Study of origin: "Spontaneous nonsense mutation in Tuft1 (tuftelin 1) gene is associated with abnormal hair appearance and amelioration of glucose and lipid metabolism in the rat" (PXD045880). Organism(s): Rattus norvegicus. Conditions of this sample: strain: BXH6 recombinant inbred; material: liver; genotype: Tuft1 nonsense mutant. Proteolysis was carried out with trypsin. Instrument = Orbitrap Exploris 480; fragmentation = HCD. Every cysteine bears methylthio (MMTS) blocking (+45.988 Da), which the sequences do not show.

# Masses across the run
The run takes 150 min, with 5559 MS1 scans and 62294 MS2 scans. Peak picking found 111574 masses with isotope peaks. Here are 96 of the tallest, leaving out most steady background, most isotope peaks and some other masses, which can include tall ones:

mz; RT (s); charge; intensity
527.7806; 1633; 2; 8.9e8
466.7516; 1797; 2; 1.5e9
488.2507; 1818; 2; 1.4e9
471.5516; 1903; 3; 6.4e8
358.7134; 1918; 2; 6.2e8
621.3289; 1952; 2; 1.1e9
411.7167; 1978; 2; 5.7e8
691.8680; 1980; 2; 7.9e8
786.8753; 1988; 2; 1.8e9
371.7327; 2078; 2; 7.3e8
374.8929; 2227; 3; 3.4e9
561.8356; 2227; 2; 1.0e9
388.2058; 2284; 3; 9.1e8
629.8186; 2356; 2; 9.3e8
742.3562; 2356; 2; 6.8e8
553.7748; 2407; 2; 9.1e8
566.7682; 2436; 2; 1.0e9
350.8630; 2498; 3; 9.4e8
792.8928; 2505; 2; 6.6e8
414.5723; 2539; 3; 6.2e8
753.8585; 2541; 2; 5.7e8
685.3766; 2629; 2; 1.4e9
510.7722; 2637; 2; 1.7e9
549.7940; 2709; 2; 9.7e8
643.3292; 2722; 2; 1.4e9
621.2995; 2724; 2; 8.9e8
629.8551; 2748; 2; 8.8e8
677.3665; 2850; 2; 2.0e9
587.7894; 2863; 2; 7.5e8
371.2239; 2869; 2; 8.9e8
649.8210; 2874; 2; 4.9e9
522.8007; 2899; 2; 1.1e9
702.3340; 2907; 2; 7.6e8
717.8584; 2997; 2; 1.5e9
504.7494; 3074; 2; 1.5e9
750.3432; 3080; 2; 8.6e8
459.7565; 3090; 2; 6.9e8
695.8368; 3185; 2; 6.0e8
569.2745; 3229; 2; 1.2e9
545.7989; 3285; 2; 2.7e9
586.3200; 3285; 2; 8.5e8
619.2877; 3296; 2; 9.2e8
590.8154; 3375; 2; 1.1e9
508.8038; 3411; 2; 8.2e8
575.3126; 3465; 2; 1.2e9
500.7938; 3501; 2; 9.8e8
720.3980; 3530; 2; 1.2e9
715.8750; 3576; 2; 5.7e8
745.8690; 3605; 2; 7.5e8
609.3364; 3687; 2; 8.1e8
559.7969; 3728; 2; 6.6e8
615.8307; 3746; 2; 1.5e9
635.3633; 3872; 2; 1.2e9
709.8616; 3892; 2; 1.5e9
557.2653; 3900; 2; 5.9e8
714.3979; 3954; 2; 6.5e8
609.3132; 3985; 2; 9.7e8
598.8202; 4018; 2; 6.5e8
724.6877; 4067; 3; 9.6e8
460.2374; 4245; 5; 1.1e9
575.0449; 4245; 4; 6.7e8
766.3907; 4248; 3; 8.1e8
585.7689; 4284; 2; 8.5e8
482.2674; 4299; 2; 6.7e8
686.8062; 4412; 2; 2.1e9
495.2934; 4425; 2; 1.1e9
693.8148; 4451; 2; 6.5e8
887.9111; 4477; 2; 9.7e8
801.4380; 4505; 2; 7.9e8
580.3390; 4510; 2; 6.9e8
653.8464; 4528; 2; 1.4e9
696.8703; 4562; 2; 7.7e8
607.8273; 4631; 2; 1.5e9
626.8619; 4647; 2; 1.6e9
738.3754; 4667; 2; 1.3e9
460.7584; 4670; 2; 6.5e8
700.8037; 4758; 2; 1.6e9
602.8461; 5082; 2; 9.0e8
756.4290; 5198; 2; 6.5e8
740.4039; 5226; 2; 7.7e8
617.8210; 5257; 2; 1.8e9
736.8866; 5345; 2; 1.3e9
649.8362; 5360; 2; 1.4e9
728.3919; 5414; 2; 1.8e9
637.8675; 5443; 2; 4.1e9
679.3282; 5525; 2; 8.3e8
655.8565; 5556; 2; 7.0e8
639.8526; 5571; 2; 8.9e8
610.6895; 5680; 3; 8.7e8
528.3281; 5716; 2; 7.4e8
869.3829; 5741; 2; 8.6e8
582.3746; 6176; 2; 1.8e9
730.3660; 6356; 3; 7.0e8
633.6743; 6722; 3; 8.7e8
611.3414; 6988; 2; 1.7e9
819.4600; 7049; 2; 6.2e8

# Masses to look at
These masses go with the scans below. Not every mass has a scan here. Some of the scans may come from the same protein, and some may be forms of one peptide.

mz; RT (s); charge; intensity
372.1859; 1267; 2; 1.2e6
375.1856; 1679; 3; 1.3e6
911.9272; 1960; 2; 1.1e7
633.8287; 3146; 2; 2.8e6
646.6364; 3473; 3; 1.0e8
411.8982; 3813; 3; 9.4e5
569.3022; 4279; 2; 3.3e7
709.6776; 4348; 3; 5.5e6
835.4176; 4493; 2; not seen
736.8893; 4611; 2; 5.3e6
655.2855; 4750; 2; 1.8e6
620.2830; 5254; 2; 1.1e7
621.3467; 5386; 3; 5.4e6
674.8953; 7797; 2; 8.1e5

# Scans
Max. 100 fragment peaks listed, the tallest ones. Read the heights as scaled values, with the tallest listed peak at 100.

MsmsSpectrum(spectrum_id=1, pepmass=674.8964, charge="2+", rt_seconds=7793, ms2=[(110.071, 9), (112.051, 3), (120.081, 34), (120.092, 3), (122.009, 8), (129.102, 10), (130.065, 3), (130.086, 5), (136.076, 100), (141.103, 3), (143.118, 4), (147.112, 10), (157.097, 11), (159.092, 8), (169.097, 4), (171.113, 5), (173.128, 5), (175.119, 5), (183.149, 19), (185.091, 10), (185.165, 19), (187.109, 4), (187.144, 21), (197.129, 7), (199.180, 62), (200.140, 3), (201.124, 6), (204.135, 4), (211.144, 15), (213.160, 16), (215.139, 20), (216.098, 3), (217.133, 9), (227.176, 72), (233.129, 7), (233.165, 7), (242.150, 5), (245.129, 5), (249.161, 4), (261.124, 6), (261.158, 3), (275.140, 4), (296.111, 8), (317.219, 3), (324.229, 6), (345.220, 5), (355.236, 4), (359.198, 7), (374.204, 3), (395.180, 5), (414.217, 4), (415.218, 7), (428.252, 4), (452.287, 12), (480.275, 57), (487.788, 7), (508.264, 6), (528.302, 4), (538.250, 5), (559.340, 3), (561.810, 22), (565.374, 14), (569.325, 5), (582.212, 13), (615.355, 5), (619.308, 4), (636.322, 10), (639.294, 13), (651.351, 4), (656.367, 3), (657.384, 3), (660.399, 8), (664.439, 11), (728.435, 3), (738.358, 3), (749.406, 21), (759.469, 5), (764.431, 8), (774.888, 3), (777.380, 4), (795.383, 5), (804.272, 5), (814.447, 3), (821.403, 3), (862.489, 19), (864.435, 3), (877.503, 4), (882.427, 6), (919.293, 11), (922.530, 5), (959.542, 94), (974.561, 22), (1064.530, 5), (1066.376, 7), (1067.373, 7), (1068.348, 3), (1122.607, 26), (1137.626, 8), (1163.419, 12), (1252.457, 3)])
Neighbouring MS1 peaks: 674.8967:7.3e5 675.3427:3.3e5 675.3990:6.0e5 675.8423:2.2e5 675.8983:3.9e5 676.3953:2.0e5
Interpretation: LLYPLLQIVCK, probability 0.90
Source protein: Importin 4 (Predicted), isoform CRA_b (Ipo4, A6KH24)
Peak identities: [(129.102, "y1-H2O"), (130.086, "y1-NH3"), (136.076, "Y immonium"), (147.112, "y1"), (183.149, "int(PL-CO)"), (185.165, "int(IV-CO)"), (199.180, "a2"), (211.144, "int(PL)"), (213.160, "int(IV)"), (227.176, "b2"), (233.129, "int(YP-CO)"), (242.150, "int(LQ)"), (261.124, "int(YP)"), (296.111, "y2"), (324.229, "int(PLL)"), (355.236, "int(LLQ)"), (395.180, "y3"), (452.287, "int(PLLQ)"), (480.275, "y8(2+)"), (508.264, "y4"), (561.810, "y9(2+)"), (565.374, "int(PLLQI)"), (636.322, "y5"), (664.439, "int(PLLQIV)"), (749.406, "y6"), (862.489, "y7"), (959.542, "y8"), (1122.607, "y9")]

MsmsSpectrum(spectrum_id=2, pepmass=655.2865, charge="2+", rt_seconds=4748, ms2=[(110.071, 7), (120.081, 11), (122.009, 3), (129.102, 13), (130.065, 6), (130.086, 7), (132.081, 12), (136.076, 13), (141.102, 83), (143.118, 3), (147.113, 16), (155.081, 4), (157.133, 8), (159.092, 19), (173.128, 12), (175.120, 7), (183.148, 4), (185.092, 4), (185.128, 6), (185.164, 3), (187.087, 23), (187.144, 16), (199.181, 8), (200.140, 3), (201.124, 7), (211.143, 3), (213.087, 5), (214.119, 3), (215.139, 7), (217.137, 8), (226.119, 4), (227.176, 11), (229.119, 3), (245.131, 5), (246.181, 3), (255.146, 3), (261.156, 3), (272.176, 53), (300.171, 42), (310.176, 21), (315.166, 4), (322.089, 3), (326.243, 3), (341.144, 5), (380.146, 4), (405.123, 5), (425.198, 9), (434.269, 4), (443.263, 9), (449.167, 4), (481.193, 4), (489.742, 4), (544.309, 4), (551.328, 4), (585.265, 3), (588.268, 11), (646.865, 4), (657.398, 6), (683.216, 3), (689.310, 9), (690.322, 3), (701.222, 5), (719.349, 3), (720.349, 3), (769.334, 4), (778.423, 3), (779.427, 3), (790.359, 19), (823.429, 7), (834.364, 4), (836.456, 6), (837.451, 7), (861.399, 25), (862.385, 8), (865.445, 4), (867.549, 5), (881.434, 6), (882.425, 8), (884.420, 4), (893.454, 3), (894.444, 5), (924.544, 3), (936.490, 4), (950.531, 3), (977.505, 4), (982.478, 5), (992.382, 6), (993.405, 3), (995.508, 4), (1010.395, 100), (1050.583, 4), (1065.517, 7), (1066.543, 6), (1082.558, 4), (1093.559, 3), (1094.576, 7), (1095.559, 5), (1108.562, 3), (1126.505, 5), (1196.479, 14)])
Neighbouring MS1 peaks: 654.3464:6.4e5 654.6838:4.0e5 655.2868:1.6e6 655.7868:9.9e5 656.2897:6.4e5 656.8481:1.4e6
Interpretation: LWCATTYDYK, probability 0.99
Source protein: Protein sel-1 homolog 1 (Sel1l, Q80Z70)
Peak identities: [(129.102, "y1-H2O"), (130.086, "y1-NH3"), (136.076, "Y immonium"), (147.113, "y1"), (159.092, "W immonium"), (272.176, "a2"), (300.171, "b2"), (310.176, "y2"), (322.089, "int(CAT)"), (380.146, "int(TYD)"), (425.198, "y3"), (449.167, "b3"), (481.193, "int(TTYD)"), (588.268, "y4"), (689.310, "y5"), (790.359, "y6"), (861.399, "y7"), (992.382, "y8-H2O"), (1010.395, "y8"), (1196.479, "y9")]

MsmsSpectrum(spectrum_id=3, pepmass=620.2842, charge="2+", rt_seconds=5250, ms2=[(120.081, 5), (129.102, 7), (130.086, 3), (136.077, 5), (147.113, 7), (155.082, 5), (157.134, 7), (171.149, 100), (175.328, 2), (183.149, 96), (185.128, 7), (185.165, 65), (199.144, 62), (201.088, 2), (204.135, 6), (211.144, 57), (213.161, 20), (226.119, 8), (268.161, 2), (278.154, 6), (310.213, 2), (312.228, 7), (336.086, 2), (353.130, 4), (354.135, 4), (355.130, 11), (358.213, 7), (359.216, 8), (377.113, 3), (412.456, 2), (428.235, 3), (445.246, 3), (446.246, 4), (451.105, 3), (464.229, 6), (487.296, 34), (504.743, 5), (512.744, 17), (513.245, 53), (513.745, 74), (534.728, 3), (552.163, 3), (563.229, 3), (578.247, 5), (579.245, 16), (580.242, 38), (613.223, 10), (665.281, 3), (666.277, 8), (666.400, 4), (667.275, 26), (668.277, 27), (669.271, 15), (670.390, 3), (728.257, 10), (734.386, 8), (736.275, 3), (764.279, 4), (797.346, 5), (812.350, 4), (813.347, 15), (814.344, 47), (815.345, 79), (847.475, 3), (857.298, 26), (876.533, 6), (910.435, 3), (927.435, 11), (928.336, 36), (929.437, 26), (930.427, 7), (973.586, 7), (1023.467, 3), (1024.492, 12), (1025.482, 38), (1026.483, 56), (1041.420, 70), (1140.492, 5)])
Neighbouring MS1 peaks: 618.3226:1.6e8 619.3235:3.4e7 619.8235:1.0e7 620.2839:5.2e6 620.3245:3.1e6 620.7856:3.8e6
Interpretation: VVLAEDCWMK, probability 0.99
Source protein: Guanidino acid hydrolase, mitochondrial (Agmat, Q0D2L3)
Peak identities: [(129.102, "y1-H2O"), (130.086, "y1-NH3"), (147.113, "y1"), (171.149, "a2"), (199.144, "b2"), (278.154, "y2"), (312.228, "b3"), (464.229, "y3"), (613.223, "y4"), (728.257, "y5"), (857.298, "y6"), (928.336, "y7"), (1041.420, "y8"), (1140.492, "y9")]

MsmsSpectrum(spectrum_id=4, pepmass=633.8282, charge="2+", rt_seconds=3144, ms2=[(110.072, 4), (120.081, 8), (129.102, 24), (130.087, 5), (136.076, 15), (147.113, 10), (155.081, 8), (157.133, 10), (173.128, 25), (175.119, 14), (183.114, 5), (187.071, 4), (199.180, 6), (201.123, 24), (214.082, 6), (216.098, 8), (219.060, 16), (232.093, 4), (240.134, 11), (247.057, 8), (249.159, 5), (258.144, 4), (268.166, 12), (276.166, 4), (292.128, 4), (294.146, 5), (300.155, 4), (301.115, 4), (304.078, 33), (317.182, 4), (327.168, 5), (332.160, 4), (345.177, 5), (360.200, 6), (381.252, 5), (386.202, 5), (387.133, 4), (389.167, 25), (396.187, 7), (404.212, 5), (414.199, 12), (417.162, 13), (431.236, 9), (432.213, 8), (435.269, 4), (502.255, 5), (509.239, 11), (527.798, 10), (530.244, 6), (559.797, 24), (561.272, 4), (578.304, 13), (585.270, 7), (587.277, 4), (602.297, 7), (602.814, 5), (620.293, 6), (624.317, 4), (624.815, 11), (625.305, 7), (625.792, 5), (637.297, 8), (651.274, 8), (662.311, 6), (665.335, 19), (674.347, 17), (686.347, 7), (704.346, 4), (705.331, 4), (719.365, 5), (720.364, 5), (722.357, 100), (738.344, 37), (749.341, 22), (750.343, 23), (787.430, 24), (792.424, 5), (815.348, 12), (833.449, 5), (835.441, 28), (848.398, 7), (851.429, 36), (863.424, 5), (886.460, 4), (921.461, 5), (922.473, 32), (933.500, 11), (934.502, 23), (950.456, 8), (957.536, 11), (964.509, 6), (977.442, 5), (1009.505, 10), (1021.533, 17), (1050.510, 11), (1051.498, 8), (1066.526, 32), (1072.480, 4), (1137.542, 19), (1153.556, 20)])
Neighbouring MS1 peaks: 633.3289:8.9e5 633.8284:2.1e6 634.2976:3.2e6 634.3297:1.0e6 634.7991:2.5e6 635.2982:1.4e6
Interpretation: LSGSSLGSFAANR, probability 0.99
Source protein: Ring finger protein 213 (Rnf213, A0A8I6AKP6)
Peak identities: [(120.081, "F immonium"), (173.128, "a2"), (175.119, "y1"), (183.114, "b2-H2O"), (201.123, "b2"), (214.082, "int(SGS-H2O)"), (232.093, "int(SGS)"), (240.134, "b3-H2O"), (258.144, "b3"), (292.128, "int(GSF)"), (317.182, "a4"), (327.168, "b4-H2O"), (345.177, "b4"), (360.200, "y3"), (404.212, "a5"), (414.199, "b5-H2O"), (431.236, "y4"), (432.213, "b5"), (561.272, "y5-NH3"), (578.304, "y5"), (624.815, "precursor-H2O(2+)"), (665.335, "y6"), (704.346, "y7-H2O"), (705.331, "y7-NH3"), (722.357, "y7"), (835.441, "y8"), (922.473, "y9"), (1009.505, "y10"), (1066.526, "y11"), (1153.556, "y12")]

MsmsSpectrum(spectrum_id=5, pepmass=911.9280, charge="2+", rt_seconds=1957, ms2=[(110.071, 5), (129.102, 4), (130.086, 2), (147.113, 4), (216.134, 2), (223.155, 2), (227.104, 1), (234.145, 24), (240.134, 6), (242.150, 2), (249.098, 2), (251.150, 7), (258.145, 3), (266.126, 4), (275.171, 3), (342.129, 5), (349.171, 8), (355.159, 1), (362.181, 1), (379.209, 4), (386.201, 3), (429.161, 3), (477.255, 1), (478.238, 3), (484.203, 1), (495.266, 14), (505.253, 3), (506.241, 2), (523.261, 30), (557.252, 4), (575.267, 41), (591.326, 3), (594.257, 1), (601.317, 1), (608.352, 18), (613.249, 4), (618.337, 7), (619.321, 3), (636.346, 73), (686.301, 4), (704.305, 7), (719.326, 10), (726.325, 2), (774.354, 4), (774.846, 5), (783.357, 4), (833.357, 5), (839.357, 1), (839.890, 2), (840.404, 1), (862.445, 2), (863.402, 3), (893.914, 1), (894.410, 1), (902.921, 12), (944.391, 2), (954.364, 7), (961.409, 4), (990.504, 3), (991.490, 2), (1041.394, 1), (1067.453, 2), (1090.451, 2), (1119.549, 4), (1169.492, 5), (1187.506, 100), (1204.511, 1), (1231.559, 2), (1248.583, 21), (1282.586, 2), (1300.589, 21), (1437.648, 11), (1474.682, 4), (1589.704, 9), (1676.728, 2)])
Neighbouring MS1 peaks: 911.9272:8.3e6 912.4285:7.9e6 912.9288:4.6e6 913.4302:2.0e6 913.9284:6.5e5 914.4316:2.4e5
Interpretation: GSIQHLPEQEEPEDSK, probability 0.99
Source protein: Fetuin-B (Fetub, Q9QX79)
Peak identities: [(110.071, "H immonium"), (129.102, "y1-H2O"), (130.086, "y1-NH3"), (147.113, "y1"), (216.134, "y2-H2O"), (223.155, "int(HL-CO)"), (227.104, "int(PE)"), (234.145, "y2"), (240.134, "b3-H2O"), (242.150, "int(IQ)"), (251.150, "int(HL)"), (258.145, "b3"), (266.126, "int(QH)"), (342.129, "int(PED)"), (349.171, "y3"), (355.159, "int(PEQ)"), (379.209, "int(IQH)"), (386.201, "b4"), (429.161, "int(PEDS)"), (484.203, "int(PEQE)"), (495.266, "a5"), (505.253, "b5-H2O"), (523.261, "b5"), (557.252, "y5-H2O"), (575.267, "y5"), (594.257, "y10(2+)"), (608.352, "a6"), (613.249, "int(PEQEE)"), (618.337, "b6-H2O"), (619.321, "b6-NH3"), (636.346, "b6"), (686.301, "y6-H2O"), (704.305, "y6"), (719.326, "y12(2+)"), (774.354, "y13-H2O(2+)"), (774.846, "y13-NH3(2+)"), (783.357, "y13(2+)"), (833.357, "y7"), (862.445, "b8"), (902.921, "precursor-H2O(2+)"), (944.391, "y8-NH3"), (961.409, "y8"), (990.504, "b9"), (1090.451, "y9"), (1119.549, "b10"), (1169.492, "y10-H2O"), (1187.506, "y10"), (1231.559, "b11-NH3"), (1248.583, "b11"), (1282.586, "y11-H2O"), (1300.589, "y11"), (1437.648, "y12"), (1474.682, "b13"), (1589.704, "b14"), (1676.728, "b15")]

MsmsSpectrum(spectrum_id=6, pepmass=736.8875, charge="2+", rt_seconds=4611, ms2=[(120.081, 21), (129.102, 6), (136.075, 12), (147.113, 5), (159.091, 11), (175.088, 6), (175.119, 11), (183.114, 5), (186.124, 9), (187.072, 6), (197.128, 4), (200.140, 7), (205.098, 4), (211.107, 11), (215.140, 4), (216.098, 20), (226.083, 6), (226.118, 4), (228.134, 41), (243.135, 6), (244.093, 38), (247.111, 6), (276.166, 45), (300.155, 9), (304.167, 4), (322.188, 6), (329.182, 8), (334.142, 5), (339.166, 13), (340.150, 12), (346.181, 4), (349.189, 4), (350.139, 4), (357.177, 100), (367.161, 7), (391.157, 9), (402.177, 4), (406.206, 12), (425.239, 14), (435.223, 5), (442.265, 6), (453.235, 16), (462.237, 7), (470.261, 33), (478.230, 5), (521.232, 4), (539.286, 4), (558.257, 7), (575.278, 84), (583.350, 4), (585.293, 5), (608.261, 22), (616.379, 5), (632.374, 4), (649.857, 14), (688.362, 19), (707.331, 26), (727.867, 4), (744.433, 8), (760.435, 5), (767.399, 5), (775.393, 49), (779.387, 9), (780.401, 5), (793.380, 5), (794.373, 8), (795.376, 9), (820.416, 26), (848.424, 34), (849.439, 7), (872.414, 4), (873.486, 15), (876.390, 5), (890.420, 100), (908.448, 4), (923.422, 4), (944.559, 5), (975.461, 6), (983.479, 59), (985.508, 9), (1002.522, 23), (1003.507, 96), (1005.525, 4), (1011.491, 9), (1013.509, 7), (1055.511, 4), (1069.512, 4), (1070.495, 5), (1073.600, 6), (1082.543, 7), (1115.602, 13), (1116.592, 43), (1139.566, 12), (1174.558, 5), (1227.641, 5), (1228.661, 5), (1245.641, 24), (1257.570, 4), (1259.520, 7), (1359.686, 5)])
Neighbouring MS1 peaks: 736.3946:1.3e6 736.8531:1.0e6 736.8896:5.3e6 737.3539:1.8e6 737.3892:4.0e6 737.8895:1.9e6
Interpretation: INELLDSLPSDTR, probability 0.99
Source protein: Plasma protease C1 inhibitor (Serping1, Q6P734)
Peak identities: [(175.119, "y1"), (200.140, "a2"), (211.107, "b2-NH3"), (215.140, "int(EL-CO)"), (228.134, "b2"), (243.135, "int(EL)"), (276.166, "y2"), (329.182, "a3"), (339.166, "b3-H2O"), (340.150, "b3-NH3"), (357.177, "b3"), (442.265, "a4"), (453.235, "b4-NH3"), (470.261, "b4"), (478.230, "y4"), (575.278, "y5"), (583.350, "b5"), (688.362, "y6"), (767.399, "b7-H2O"), (775.393, "y7"), (872.414, "y8-H2O"), (890.420, "y8"), (1003.507, "y9"), (1116.592, "y10"), (1245.641, "y11"), (1359.686, "y12")]
Likely interfering peptide: ENLLEEQGSIALR, charge 2, m/z 736.39; its peaks: b2 244.093, y6 616.379, y7 744.433, y9 1002.522, y10 1115.602

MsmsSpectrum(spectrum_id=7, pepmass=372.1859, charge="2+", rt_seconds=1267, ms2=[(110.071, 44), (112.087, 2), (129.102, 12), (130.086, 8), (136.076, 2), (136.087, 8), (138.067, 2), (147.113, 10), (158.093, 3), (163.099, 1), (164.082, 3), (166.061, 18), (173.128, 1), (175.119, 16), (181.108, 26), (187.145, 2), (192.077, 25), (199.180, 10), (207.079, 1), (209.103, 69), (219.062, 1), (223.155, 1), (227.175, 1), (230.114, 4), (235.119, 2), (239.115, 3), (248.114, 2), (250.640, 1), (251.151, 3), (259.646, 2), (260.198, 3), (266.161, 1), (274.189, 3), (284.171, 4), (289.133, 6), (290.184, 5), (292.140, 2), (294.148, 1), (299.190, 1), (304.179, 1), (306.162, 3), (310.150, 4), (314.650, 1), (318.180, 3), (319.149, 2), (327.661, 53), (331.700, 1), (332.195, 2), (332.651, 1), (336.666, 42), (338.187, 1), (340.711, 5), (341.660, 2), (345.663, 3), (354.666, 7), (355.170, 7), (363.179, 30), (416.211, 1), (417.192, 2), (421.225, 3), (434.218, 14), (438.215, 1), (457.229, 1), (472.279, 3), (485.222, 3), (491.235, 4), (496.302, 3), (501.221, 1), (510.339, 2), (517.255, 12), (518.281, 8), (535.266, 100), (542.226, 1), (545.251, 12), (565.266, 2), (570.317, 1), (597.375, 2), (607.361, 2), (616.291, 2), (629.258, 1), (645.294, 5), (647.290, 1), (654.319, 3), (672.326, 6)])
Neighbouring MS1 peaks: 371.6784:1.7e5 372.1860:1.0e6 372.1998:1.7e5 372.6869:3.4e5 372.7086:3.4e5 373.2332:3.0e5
Interpretation: AHTGAMR, probability 0.70
Peak identities: [(110.071, "H immonium"), (112.087, "R-NH3 immonium"), (158.093, "y1-NH3"), (175.119, "y1"), (181.108, "a2"), (209.103, "b2"), (230.114, "int(TGA)"), (239.115, "int(HT)"), (289.133, "y2-NH3"), (292.140, "b3-H2O"), (306.162, "y2"), (310.150, "b3"), (327.661, "y6-H2O(2+)"), (336.666, "y6(2+)"), (363.179, "precursor-H2O(2+)"), (416.211, "y4-H2O"), (417.192, "y4-NH3"), (434.218, "y4"), (517.255, "y5-H2O"), (535.266, "y5"), (654.319, "y6-H2O"), (672.326, "y6")]

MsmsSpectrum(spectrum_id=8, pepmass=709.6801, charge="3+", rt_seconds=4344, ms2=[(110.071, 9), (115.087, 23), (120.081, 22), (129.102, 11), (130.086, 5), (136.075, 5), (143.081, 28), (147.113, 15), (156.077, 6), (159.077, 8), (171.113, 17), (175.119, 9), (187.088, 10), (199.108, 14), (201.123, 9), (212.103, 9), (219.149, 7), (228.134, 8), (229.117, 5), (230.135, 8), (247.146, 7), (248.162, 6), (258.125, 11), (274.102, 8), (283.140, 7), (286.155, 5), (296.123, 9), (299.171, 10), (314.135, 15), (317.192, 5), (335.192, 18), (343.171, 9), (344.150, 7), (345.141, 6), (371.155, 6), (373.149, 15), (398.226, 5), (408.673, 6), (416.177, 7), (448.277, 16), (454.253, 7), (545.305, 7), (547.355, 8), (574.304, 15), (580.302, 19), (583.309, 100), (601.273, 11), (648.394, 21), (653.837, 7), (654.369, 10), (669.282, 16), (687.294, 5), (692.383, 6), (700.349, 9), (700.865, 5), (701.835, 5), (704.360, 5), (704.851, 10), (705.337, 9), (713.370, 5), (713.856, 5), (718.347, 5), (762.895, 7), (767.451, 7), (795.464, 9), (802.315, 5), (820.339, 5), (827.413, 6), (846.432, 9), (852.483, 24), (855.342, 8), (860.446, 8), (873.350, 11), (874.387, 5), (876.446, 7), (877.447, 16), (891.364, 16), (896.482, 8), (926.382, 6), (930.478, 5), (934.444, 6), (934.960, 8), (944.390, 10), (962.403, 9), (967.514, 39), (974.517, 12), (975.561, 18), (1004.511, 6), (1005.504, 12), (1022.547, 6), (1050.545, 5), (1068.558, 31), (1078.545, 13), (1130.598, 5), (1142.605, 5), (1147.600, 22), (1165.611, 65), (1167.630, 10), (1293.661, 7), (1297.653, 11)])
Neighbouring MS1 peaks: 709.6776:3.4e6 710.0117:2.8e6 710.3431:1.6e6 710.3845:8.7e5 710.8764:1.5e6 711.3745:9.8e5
Interpretation: AASADSTTEGAPTDGFTVLSTK, probability 0.99
Source protein: Core histone macro-H2A.1 (Macroh2a1, Q02874)
Peak identities: [(115.087, "a2"), (120.081, "F immonium"), (129.102, "y1-H2O"), (130.086, "y1-NH3"), (143.081, "b2"), (147.113, "y1"), (159.077, "int(AS)"), (171.113, "int(PT-CO)"), (199.108, "int(PT)"), (201.123, "int(TV)"), (212.103, "b3-H2O"), (248.162, "y2"), (274.102, "int(SAD)"), (283.140, "b4-H2O"), (296.123, "int(PTD-H2O)"), (314.135, "int(PTD)"), (335.192, "y3"), (345.141, "int(ASAD)"), (371.155, "int(PTDG)"), (416.177, "b5"), (448.277, "y4"), (574.304, "y11-H2O(2+)"), (583.309, "y11(2+)"), (648.394, "y6"), (687.294, "b8-H2O"), (795.464, "y7"), (852.483, "y8"), (873.350, "b10-H2O"), (891.364, "b10"), (944.390, "b11-H2O"), (962.403, "b11"), (967.514, "y9"), (1050.545, "y10-H2O"), (1068.558, "y10"), (1147.600, "y11-H2O"), (1165.611, "y11"), (1293.661, "y13")]

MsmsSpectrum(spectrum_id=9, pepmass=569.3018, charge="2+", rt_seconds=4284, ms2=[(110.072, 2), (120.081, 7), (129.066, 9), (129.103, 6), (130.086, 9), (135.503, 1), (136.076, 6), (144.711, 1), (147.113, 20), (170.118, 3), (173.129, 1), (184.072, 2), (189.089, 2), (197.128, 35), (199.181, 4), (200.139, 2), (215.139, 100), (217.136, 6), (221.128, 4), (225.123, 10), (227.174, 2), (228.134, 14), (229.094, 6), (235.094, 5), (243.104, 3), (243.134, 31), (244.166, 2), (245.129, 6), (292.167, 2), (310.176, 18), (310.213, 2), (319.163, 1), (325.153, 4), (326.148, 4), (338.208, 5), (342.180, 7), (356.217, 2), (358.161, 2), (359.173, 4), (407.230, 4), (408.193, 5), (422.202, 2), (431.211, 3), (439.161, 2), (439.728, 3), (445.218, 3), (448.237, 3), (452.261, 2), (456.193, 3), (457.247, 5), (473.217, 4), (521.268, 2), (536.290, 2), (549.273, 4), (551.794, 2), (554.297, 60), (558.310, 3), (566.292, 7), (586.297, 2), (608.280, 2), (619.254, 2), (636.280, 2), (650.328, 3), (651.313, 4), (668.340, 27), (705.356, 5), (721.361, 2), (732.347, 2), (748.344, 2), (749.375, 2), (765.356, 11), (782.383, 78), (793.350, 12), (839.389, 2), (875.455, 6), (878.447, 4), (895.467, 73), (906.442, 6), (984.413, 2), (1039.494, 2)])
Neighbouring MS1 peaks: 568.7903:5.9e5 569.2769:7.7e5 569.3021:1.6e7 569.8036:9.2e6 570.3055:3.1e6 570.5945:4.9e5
Interpretation: EIINNPFYK, probability 0.99
Source protein: UDP-glucuronosyltransferase 2B17 (Ugt2b17, P08542)
Peak identities: [(120.081, "F immonium"), (129.103, "y1-H2O"), (130.086, "y1-NH3"), (136.076, "Y immonium"), (147.113, "y1"), (199.181, "int(II-CO)"), (200.139, "int(IN-CO)"), (215.139, "a2"), (217.136, "int(PF-CO)"), (225.123, "b2-H2O"), (227.174, "int(II)"), (228.134, "int(IN)"), (229.094, "int(NN)"), (243.134, "b2"), (245.129, "int(PF)"), (292.167, "y2-H2O"), (310.176, "y2"), (326.148, "int(NNP)"), (338.208, "b3-H2O"), (342.180, "int(INN)"), (356.217, "b3"), (359.173, "int(NPF)"), (408.193, "int(PFY)"), (439.728, "y7-NH3(2+)"), (448.237, "y7(2+)"), (457.247, "y3"), (473.217, "int(NNPF)"), (536.290, "y4-H2O"), (554.297, "y4"), (566.292, "b5-H2O"), (651.313, "y5-NH3"), (668.340, "y5"), (765.356, "y6-NH3"), (782.383, "y6"), (878.447, "y7-NH3"), (895.467, "y7")]

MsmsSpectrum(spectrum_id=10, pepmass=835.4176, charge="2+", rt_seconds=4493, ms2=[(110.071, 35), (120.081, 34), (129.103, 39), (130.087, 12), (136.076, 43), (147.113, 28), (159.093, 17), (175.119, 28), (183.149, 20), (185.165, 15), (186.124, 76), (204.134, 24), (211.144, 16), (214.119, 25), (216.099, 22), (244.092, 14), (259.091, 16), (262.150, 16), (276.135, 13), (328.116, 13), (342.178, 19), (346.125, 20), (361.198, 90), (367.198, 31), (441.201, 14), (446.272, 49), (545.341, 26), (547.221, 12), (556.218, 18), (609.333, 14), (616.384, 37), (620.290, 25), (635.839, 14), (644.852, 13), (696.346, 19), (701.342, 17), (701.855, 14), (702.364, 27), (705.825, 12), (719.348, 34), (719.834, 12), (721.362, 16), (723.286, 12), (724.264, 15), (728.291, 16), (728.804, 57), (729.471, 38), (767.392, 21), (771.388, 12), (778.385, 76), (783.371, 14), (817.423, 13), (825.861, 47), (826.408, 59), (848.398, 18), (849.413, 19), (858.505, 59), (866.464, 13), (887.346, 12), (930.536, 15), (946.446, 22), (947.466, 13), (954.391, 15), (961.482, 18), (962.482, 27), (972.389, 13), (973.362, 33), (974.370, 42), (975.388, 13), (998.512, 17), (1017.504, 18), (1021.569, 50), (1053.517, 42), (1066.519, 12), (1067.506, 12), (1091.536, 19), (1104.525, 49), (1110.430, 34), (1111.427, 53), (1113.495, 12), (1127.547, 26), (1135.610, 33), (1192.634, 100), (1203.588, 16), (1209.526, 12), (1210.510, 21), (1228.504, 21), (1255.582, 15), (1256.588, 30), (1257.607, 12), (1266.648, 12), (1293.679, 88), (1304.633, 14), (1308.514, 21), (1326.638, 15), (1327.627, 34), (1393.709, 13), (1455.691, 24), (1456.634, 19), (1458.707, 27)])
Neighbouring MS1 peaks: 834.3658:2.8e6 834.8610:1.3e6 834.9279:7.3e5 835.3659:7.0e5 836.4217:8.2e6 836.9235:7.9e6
Interpretation: QFQNVSEVEFSSIR, probability 0.90
Source protein: Ring finger protein 213 (Rnf213, A0A8I6AKP6)
Peak identities: [(120.081, "F immonium"), (175.119, "y1"), (276.135, "b2"), (609.333, "y5"), (721.362, "y6-NH3"), (771.388, "y13(2+)"), (826.408, "precursor-H2O(2+)"), (1053.517, "y9"), (1266.648, "y11")]
Likely interfering peptide: YSQTGNYELAVALSR, charge 2, m/z 836.41; its peaks: y2 262.150, y4 446.272, y5 545.341, y6 616.384, y8 858.505, y9 1021.569, y10 1135.610, y11 1192.634, y12 1293.679

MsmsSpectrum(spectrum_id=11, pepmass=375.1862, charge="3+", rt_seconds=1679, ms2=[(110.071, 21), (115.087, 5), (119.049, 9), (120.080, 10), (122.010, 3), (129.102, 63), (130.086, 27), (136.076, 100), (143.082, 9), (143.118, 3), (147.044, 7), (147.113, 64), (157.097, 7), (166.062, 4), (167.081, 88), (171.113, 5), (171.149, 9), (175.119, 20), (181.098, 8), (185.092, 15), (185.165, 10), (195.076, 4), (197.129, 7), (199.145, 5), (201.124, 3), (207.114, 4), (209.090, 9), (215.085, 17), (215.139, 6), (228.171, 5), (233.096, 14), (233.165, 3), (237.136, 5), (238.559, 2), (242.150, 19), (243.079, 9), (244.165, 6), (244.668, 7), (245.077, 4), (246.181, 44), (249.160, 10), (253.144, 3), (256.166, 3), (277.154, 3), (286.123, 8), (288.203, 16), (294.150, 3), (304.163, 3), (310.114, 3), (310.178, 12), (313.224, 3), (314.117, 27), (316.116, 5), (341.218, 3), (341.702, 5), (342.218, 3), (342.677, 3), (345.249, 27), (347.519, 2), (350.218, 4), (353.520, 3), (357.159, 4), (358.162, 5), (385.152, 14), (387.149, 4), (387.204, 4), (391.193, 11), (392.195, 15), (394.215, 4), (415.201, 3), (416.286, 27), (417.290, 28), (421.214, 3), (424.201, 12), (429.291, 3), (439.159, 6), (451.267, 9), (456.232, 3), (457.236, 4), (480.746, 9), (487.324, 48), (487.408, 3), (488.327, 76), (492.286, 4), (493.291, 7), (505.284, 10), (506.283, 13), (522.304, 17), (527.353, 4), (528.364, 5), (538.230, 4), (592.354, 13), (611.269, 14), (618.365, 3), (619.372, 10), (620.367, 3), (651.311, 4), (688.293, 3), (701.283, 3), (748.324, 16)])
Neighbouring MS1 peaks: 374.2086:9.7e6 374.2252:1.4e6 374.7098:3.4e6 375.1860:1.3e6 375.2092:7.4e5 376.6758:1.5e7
Interpretation: YLVHGDEYK, probability 0.99
Source protein: Ring finger protein 213 (Rnf213, A0A8I6AKP6)
Peak identities: [(110.071, "H immonium"), (129.102, "y1-H2O"), (130.086, "y1-NH3"), (136.076, "Y immonium"), (147.113, "y1"), (249.160, "a2"), (277.154, "b2"), (310.114, "int(HGD)"), (310.178, "y2"), (350.218, "int(LVH)"), (415.201, "y7-H2O(2+)"), (421.214, "y3-H2O"), (424.201, "y7(2+)"), (439.159, "int(HGDE)"), (480.746, "y8(2+)"), (611.269, "y5"), (748.324, "y6")]

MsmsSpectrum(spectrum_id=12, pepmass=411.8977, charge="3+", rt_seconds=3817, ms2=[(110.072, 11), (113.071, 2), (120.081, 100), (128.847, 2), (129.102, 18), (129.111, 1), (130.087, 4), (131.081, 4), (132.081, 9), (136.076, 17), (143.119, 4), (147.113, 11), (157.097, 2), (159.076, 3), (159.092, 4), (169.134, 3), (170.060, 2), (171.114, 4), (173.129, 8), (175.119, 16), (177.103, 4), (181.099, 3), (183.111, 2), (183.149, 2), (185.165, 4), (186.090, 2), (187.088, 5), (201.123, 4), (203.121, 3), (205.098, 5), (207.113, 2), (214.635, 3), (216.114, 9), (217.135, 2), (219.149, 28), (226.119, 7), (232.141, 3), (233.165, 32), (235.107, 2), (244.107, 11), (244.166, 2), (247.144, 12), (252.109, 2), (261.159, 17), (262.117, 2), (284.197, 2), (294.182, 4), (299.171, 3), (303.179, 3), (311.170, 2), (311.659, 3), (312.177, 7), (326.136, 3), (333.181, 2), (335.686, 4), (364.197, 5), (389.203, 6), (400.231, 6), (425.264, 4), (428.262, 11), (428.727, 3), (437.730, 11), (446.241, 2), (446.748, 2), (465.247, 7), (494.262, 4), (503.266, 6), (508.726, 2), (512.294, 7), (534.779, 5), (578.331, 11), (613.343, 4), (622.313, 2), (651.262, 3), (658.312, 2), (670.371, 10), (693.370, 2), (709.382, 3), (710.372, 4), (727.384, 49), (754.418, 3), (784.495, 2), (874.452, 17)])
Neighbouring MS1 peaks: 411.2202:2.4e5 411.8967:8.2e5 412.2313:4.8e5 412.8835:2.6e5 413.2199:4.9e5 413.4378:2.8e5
Interpretation: LFVFGGTSIHR, probability 0.99
Source protein: Kelch-like protein 25 (Klhl25, Q4KLM4)
Peak identities: [(110.072, "H immonium"), (120.081, "F immonium"), (131.081, "int(GT-CO)"), (159.076, "int(GT)"), (173.129, "int(SI-CO)"), (175.119, "y1"), (177.103, "int(FG-CO)"), (183.111, "int(SI-H2O)"), (201.123, "int(SI)"), (205.098, "int(FG)"), (219.149, "int(FV-CO)"), (233.165, "a2"), (247.144, "int(FV)"), (261.159, "b2"), (262.117, "int(FGG)"), (312.177, "y2"), (335.686, "y6(2+)"), (364.197, "y7(2+)"), (425.264, "y3"), (428.727, "y8-H2O(2+)"), (437.730, "y8(2+)"), (512.294, "y4"), (613.343, "y5"), (670.371, "y6"), (709.382, "y7-H2O"), (727.384, "y7"), (874.452, "y8")]

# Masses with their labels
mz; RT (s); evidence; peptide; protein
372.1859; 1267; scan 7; AHTGAMR (uncertain); -
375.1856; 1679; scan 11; YLVHGDEYK; Rnf213
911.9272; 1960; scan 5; GSIQHLPEQEEPEDSK; Fetub
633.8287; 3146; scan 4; LSGSSLGSFAANR; Rnf213
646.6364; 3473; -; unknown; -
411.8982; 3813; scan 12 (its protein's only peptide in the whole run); LFVFGGTSIHR; Klhl25 (rests on one peptide)
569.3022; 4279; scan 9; EIINNPFYK; Ugt2b17
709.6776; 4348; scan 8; AASADSTTEGAPTDGFTVLSTK; Macroh2a1
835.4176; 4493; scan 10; QFQNVSEVEFSSIR; Rnf213
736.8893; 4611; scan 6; INELLDSLPSDTR; Serping1
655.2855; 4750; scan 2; LWCATTYDYK; Sel1l
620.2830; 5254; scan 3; VVLAEDCWMK; Agmat
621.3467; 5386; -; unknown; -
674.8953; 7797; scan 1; LLYPLLQIVCK; Ipo4

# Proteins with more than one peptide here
- Scans 4, 10 and 11: 3 peptides of Ring finger protein 213 (Rnf213, A0A8I6AKP6). These scans cover residues 3239-3251, 4283-4291 and 4750-4763 of its 5158 residues.